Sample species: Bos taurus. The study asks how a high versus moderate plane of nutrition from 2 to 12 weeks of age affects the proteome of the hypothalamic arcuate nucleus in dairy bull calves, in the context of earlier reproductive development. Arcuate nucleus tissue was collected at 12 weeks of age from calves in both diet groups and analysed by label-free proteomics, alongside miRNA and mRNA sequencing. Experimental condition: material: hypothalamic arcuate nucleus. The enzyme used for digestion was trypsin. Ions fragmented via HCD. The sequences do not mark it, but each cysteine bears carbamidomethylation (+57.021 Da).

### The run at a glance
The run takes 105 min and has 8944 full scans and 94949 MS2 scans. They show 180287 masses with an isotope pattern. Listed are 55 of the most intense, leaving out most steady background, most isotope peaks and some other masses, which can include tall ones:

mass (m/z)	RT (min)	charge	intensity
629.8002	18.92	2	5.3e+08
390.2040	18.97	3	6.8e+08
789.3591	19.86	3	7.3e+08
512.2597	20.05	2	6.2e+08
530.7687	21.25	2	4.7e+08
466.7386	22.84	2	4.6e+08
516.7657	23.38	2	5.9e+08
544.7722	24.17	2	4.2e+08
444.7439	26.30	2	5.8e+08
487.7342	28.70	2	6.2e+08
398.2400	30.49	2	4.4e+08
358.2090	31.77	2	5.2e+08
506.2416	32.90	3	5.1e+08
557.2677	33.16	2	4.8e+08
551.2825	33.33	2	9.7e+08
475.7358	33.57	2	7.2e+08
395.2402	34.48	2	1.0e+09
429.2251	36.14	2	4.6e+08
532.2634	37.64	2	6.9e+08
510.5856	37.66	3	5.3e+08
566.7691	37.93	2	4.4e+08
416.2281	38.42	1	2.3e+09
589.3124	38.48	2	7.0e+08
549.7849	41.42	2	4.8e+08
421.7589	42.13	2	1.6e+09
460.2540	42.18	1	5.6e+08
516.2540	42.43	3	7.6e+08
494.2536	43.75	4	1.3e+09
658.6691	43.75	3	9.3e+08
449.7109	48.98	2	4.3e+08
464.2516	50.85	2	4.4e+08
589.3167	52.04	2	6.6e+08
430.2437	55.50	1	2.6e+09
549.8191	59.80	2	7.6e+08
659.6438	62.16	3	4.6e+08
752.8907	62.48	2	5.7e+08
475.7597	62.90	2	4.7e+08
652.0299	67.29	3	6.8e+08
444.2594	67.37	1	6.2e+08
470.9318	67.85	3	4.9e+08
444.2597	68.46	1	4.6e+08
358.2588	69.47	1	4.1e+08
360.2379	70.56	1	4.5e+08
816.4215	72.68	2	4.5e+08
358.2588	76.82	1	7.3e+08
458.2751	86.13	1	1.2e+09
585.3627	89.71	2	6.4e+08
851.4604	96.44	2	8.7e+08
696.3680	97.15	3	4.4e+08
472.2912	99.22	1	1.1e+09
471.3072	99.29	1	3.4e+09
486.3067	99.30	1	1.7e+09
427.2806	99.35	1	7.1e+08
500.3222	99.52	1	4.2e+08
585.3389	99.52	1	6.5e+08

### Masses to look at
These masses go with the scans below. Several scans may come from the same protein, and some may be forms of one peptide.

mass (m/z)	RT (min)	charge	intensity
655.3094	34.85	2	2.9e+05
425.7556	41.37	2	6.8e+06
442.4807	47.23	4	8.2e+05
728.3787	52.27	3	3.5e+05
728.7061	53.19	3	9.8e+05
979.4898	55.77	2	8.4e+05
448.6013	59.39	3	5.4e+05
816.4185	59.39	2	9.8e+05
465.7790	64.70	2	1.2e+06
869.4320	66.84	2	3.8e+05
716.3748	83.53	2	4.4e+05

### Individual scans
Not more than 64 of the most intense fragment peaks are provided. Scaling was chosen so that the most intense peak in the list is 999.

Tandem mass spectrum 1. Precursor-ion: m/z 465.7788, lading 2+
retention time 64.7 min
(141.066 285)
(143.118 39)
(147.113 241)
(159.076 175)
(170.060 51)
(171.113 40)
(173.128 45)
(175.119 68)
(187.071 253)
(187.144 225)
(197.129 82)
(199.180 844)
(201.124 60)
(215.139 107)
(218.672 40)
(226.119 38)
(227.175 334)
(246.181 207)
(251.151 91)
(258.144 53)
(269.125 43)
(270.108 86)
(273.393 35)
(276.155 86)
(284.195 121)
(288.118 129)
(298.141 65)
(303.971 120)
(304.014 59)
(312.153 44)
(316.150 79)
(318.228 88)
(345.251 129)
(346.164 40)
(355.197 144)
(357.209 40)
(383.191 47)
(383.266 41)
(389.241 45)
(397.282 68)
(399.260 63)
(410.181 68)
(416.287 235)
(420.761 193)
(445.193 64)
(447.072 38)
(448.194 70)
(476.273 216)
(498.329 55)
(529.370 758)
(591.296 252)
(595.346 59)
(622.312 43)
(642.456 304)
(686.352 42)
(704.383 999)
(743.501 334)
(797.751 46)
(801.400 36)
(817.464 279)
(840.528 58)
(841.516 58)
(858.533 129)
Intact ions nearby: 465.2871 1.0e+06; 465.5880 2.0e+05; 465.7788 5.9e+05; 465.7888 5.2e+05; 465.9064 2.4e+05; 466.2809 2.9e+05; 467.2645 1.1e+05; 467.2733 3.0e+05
Fragment annotation:
- y1 +K, 147.113
- y2 +E, 276.155
- y3 +L, 389.241
- y4 +S, 476.273
- y5 +D, 591.296
- y6 +I, 704.383
- y7 +L, 817.464
- b2 +LL, 227.175
- y2-H2O, 258.144
- a2, 199.180
- IDS-H2O internal, 298.141
- IDS internal, 316.150
- DSLE internal, 445.193
Possible peptides:
1. LLIDSLEK	0.99
From: TBC1 domain family member 15 (TBC1D15, A0A3Q1MTW0)
Probable second peptide in the scan: ADTLLAVVK, 2+, precursor 465.29. Ions: b2 187.071, y2 246.181, b3 288.118, y3 345.251, y4 416.287, y5 529.370, y6 642.456, y7 743.501, y8 858.533

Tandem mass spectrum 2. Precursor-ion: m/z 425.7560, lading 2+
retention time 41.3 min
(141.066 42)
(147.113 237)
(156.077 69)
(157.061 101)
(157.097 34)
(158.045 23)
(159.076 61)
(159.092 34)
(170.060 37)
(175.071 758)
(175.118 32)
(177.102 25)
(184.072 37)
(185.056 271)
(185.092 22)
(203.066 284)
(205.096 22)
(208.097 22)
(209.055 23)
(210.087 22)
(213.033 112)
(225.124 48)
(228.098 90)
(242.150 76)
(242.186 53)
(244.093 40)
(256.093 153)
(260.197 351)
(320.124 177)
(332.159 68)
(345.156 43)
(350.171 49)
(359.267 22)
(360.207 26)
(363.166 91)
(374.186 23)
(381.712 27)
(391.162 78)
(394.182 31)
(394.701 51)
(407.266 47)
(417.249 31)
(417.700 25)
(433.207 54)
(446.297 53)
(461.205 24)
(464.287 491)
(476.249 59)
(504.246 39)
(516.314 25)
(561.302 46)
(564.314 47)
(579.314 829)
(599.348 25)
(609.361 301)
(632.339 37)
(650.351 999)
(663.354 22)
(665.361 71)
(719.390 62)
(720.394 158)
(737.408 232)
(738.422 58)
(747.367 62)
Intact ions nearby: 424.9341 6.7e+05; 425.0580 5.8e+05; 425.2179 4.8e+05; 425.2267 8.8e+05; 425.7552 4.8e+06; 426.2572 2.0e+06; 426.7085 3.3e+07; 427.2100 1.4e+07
Fragment annotation:
- y1 +K, 147.113
- y2 +I, 260.197
- y3 +V, 359.267
- y4 +S, 446.297
- y5 +Y, 609.361
- b2 +IQ, 242.150
- y2-H2O, 242.186
- y6-NH3, 720.394
- y6-H2O 2+, 360.207
- b2-NH3, 225.124
- YSV-H2O internal, 332.159
- YSV internal, 350.171
Possible peptides:
1. IQYSVIK	0.99
From: Palmitoyl-protein thioesterase ABHD10, mitochondrial (ABHD10, Q5E9H9)
Probable second peptide in the scan: SPTFLER, 2+, precursor 425.23. Ions: y1 175.118, b2 185.092, y3 417.249, b4 433.207, y4 564.314, y5 665.361

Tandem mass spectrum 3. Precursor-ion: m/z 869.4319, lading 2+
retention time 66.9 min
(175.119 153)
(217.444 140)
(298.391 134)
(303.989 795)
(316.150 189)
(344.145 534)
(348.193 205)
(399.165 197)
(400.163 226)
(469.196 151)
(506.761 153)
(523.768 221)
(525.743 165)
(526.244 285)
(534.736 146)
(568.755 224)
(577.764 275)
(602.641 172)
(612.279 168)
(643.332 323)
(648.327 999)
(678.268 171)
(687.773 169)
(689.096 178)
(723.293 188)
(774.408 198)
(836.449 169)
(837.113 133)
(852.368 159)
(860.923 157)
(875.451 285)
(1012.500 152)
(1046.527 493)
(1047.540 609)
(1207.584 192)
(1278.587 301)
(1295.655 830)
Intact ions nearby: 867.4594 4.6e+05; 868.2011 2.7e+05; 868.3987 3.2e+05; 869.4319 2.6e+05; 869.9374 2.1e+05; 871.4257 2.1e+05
Fragment annotation:
- y1 +R, 175.119
- y7, 774.408
- y8 +T, 875.451
- y9 2+ +H, 506.761
- y11 +PW, 1295.655
- y11 2+, 648.327
- b3 +DDI, 344.145
- b9 2+, 526.244
- a3, 316.150
- precursor-NH3 2+, 860.923
Possible peptides:
1. DDIVPWHTSVQVADR	0.99
From: Palmitoyl-protein thioesterase ABHD10, mitochondrial (ABHD10, Q5E9H9)

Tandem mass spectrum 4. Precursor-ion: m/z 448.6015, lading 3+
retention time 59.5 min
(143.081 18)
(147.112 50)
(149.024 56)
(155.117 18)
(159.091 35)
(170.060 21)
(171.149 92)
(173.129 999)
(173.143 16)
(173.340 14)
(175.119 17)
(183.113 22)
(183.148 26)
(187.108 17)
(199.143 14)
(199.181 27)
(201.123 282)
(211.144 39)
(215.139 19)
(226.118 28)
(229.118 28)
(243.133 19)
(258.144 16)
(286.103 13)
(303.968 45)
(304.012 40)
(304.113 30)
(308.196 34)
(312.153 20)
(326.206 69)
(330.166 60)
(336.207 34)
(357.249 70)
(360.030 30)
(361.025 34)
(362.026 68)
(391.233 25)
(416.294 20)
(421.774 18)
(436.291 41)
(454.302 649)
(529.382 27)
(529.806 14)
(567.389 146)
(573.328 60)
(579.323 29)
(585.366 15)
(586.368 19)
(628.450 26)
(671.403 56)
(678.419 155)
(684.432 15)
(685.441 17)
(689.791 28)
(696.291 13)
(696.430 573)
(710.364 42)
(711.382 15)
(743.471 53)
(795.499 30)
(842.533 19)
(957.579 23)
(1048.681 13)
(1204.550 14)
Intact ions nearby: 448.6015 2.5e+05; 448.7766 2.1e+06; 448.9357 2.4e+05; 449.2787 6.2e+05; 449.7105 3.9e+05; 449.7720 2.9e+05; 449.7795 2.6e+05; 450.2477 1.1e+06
Fragment annotation:
- y1 +K, 147.112
- y3 +LR, 416.294
- y4 +I, 529.382
- y5 +V, 628.450
- y6 +D, 743.471
- y7 +V, 842.533
- y7 2+, 421.774
- y8 +D, 957.579
- y9 2+ +T, 529.806
- y10 2+ +S, 573.328
- b2 +VV, 199.143
- a2, 171.149
Possible peptides:
1. VVSTDVDVILRK	0.90
From: Palmitoyl-protein thioesterase ABHD10, mitochondrial (ABHD10, Q5E9H9)
Probable second peptide in the scan: TVELPPLK, 2+, precursor 448.78. Ions: b2 201.123, b3 330.166, y3 357.249, y4 454.302, y6 696.430, y7 795.499

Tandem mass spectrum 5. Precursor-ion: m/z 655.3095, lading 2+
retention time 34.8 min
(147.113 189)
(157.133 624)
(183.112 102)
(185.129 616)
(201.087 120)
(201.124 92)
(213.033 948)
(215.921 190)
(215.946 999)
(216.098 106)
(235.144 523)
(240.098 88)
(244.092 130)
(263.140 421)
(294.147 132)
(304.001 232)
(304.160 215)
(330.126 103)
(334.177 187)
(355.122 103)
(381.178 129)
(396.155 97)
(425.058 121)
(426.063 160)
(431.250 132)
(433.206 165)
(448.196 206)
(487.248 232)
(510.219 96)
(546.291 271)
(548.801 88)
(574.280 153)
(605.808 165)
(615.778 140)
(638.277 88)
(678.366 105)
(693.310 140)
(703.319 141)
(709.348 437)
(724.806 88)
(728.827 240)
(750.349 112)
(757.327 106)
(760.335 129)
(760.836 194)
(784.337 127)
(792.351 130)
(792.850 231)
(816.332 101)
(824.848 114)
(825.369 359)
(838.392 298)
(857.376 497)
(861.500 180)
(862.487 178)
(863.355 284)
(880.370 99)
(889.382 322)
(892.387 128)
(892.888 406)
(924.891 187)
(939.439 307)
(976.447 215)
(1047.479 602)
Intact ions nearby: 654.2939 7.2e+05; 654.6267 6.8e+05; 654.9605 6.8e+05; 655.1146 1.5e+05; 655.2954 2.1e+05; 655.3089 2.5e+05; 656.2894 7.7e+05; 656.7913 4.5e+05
Fragment annotation:
- y1 +K, 147.113
- y4 +PQD, 487.248
- y5 +S, 574.280
- y6 +E, 703.319
- y7 +C, 863.355
- y8 +L, 976.447
- y9 +A, 1047.479
- b2 +YV, 263.140
- b3 +A, 334.177
- a2, 235.144
Possible peptides:
1. YVALCESPQDK	0.99
From: TBC1 domain family member 15 (TBC1D15, A0A3Q1MTW0)
Probable second peptide in the scan: EDQTEYLEER, 2+, precursor 656.29. Ions: y2 304.160, y3 433.206, y4 546.291, y5 709.348, y6 838.392, y7 939.439

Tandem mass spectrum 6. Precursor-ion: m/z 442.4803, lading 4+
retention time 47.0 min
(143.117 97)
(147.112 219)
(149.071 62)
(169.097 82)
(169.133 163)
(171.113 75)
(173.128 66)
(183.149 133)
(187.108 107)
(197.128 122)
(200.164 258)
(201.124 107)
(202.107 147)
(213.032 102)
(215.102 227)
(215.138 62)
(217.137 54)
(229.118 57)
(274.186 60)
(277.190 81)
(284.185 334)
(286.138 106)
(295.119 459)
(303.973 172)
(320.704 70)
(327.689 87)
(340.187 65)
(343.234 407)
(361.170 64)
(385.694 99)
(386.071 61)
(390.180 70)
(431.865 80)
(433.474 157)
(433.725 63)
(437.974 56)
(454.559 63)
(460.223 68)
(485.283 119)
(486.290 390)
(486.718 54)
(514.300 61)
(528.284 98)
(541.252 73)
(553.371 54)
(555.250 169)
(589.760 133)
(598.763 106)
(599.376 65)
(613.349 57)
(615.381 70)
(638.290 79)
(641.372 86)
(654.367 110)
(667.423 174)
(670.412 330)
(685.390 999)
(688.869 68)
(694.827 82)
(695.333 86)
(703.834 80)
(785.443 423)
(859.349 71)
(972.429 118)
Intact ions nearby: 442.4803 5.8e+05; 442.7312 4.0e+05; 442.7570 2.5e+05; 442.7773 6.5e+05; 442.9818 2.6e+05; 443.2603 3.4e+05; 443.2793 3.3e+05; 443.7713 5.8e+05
Fragment annotation:
- y1 +K, 147.112
- y3 +PV, 343.234
- y5 +PI, 553.371
- y5 2+, 277.190
- y6 2+ +S, 320.704
- b7-H2O, 859.349
- b8-H2O, 972.429
- b8-H2O 2+, 486.718
- b9-H2O 2+, 555.250
- b10-H2O 2+, 598.763
- b12-H2O 2+, 703.834
- precursor-H2O 4+, 437.974
Possible peptides:
1. EAEHHCLLHSPIPVK	0.90
From: Palmitoyl-protein thioesterase ABHD10, mitochondrial (ABHD10, Q5E9H9)
Probable second peptide in the scan: VDALPLEK, 2+, precursor 442.76. Ions: b2 215.102, b3 286.138, y4 486.290, y5 599.376, y6 670.412, y7 785.443

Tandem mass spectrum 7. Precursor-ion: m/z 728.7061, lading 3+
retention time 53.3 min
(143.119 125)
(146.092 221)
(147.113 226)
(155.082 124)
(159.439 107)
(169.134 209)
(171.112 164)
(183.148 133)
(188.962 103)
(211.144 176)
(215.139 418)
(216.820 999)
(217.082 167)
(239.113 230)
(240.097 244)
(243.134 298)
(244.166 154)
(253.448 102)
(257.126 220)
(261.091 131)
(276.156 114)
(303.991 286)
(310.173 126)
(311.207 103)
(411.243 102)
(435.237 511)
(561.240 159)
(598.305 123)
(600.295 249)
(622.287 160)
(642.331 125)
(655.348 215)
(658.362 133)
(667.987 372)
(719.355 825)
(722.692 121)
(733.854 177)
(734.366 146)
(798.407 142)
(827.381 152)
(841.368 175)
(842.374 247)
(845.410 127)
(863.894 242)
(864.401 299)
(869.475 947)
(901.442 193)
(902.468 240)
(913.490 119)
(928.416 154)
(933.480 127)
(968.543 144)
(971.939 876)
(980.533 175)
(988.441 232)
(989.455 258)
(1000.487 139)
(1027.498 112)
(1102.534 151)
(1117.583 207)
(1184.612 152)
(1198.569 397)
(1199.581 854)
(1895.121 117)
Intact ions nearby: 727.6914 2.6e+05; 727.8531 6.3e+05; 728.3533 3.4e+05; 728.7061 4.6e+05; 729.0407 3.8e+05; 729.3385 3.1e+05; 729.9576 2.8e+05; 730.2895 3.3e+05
Fragment annotation:
- y1 +K, 147.113
- y2 +P, 244.166
- y8, 869.475
- y8 2+, 435.237
- y9 +V, 968.543
- y11 +SE, 1184.612
- b2 +VA, 171.112
- b9, 901.442
- b10 +V, 1000.487
- y6-H2O, 655.348
- b12-H2O, 1198.569
- a2, 143.119
- precursor-H2O 3+, 722.692
Possible peptides:
1. VADGQISTEVSEVPVAN[+0.9840]DKPK	0.65
From: Transporter (SLC6A1, A0AAF6DMF8), if the peptide is right

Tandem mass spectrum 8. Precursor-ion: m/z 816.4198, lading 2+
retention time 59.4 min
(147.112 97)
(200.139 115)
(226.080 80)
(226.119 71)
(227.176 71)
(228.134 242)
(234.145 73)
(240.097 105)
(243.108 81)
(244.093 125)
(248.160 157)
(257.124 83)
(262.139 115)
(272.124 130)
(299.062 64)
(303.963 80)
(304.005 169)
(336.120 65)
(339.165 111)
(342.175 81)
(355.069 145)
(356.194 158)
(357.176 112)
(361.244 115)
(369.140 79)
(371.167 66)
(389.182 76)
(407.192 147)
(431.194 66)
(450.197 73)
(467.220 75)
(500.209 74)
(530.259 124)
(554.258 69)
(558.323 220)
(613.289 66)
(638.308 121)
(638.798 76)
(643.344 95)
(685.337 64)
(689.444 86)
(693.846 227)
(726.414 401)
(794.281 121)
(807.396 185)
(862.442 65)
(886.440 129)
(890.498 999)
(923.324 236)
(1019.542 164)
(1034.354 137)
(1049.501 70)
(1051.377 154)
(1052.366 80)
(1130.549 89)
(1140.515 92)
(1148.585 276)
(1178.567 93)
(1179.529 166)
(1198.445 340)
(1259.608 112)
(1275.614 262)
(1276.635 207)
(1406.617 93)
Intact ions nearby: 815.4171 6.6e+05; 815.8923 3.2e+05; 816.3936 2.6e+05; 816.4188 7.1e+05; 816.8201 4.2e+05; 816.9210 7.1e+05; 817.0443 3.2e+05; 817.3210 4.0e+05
Fragment annotation:
- y1 +K, 147.112
- y2 +T, 248.160
- y3 +I, 361.244
- y8, 890.498
- y9 +E, 1019.542
- y10 +E, 1148.585
- y11 +Q, 1276.635
- b2 +IN, 228.134
- b3 +Q, 356.194
- b5 +QE, 613.289
- y11-NH3, 1259.608
- y12-H2O 2+, 693.846
- b3-NH3, 339.165
- b4-NH3, 467.220
- a2, 200.139
- NQQ internal, 371.167
- EPGF internal, 431.194
- NQQE internal, 500.209
- PGFEV internal, 530.259
- PGFEVI internal, 643.344
Possible peptides:
1. INQQEEPGFEVITK	0.99
From: TBC1 domain family member 15 (TBC1D15, A0A3Q1MTW0)

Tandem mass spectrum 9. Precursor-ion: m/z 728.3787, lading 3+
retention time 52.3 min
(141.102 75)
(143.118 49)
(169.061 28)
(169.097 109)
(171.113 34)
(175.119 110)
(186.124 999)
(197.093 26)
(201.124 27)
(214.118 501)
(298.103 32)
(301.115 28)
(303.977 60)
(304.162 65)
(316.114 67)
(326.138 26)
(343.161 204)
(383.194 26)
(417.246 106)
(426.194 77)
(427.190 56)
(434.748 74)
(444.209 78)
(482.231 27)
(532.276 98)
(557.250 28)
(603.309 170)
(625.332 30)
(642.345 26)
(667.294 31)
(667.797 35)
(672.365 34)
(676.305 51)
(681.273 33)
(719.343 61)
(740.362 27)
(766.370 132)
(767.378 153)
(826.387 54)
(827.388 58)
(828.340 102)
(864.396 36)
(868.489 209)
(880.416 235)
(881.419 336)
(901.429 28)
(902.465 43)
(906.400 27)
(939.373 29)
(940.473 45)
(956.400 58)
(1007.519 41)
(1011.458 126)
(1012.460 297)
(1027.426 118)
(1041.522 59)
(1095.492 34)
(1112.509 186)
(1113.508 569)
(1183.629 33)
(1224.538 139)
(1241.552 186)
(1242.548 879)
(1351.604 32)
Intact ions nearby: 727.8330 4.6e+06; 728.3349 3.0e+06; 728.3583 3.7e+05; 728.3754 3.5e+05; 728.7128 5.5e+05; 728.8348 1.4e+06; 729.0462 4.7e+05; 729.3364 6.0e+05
Fragment annotation:
- y6, 672.365
- y8 +PV, 868.489
- y8 2+, 434.748
- y11 +SEV, 1183.629
- b2 +VA, 171.113
- b4 +DG, 343.161
- b9, 901.429
- a2, 143.118
Possible peptides:
1. VADGQISTEVSEVPVANDKPK	0.90
From: Transporter (SLC6A1, A0AAF6DMF8)
Probable second peptide in the scan: NVETMNYADIER, 2+, precursor 727.83. Ions: y1 175.119, b2 214.118, y2 304.162, y3 417.246, b4 444.209, y4 532.276, y5 603.309, y6 766.370, y7 880.416, y8 1011.458, y9 1112.509, y10 1241.552

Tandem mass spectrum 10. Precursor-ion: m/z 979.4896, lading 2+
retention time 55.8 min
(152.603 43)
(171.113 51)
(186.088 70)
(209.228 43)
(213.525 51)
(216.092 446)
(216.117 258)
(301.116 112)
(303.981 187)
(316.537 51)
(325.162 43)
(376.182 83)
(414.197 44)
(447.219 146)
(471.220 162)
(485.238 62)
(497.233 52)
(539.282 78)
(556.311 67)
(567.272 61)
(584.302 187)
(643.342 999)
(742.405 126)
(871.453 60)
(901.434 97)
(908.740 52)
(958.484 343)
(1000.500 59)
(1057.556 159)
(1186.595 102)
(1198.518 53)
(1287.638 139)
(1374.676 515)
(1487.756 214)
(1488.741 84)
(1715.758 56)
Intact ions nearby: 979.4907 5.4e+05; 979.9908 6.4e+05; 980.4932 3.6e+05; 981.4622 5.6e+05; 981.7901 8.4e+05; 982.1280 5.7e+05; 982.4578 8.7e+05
Compared with scan 9, the neutral mass is about 225.15 Da lighter. The peaks in common include scan 9's b2 and b9. Shifted by that mass: scan 9's y6 to 447.219 (y4 here), y8 to 643.342 (y6 here), y11 to 958.484 (y9 here).
Fragment annotation:
- y3 +NDK, 376.182
- y4 +A, 447.219
- y6 +PV, 643.342
- y7 +V, 742.405
- y8 +E, 871.453
- y9 +S, 958.484
- y10 +V, 1057.556
- y11 +E, 1186.595
- y12 +T, 1287.638
- y13 +S, 1374.676
- y14 +I, 1487.756
- b2 +VA, 171.113
- b5 +DGQ, 471.220
- b6 +I, 584.302
- b9 +STE, 901.434
- b10 +V, 1000.500
- b6-NH3, 567.272
- a6, 556.311
- GQ internal, 186.088
- DGQ internal, 301.116
- DGQI internal, 414.197
- PVAND internal, 497.233
Possible peptides:
1. VADGQISTEVSEVPVANDK	0.99
From: Transporter (SLC6A1, A0AAF6DMF8)

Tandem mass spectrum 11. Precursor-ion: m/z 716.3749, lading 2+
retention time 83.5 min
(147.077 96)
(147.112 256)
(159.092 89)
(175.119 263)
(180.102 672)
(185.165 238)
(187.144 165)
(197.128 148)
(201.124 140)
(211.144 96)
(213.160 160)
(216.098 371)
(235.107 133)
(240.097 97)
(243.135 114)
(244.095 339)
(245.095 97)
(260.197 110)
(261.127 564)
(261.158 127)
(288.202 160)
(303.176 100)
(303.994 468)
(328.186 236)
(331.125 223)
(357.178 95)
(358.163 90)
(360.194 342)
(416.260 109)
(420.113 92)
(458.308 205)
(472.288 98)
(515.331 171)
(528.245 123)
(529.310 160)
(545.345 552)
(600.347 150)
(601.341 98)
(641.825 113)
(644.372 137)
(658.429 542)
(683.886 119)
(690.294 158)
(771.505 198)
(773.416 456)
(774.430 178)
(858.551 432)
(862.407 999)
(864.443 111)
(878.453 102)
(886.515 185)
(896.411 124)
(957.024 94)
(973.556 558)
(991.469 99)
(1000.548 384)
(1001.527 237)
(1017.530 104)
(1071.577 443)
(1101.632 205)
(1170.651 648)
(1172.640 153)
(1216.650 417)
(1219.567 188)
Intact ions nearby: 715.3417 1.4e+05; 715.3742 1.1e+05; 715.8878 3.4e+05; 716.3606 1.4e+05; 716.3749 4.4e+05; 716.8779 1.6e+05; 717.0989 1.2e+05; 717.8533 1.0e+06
Fragment annotation:
- y1 +R, 175.119
- y2 +L, 288.202
- y4 +GI, 458.308
- y5 +S, 545.345
- y6 +I, 658.429
- y7 +L, 771.505
- y8 +S, 858.551
- y9 +D, 973.556
- y10 +Q, 1101.632
- y11 +D, 1216.650
- b2 +TN, 216.098
- b3 +D, 331.125
Possible peptides:
1. TNDQDSLISGILR	0.99
From: TBC1 domain family member 15 (TBC1D15, A0A3Q1MTW0)

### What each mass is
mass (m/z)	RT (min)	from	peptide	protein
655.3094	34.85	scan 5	YVALCESPQDK	TBC1D15
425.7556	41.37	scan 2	IQYSVIK	ABHD10
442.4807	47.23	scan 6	EAEHHCLLHSPIPVK	ABHD10
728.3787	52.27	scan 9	VADGQISTEVSEVPVANDKPK	SLC6A1
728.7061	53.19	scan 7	VADGQISTEVSEVPVAN[+0.9840]DKPK (uncertain)	SLC6A1, if the peptide is right
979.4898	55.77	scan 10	VADGQISTEVSEVPVANDK	SLC6A1
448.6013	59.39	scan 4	VVSTDVDVILRK	ABHD10
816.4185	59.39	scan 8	INQQEEPGFEVITK	TBC1D15
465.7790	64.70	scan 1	LLIDSLEK	TBC1D15
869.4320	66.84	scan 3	DDIVPWHTSVQVADR	ABHD10
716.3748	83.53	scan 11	TNDQDSLISGILR	TBC1D15

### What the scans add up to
- Scans 1, 5, 8 and 11: 4 peptides of TBC1 domain family member 15 (TBC1D15, A0A3Q1MTW0). These scans cover residues 27-39, 172-190 and 289-302 of its 691 residues.
- Scans 2, 3, 4 and 6: 4 peptides of Palmitoyl-protein thioesterase ABHD10, mitochondrial (ABHD10, Q5E9H9). These scans cover residues 217-238 and 249-275 of its 306 residues.
- Scans 9 and 10: 2 peptides of Transporter (SLC6A1, A0AAF6DMF8). These scans cover residues 8-28 of its 606 residues. Scan 7 may belong here too.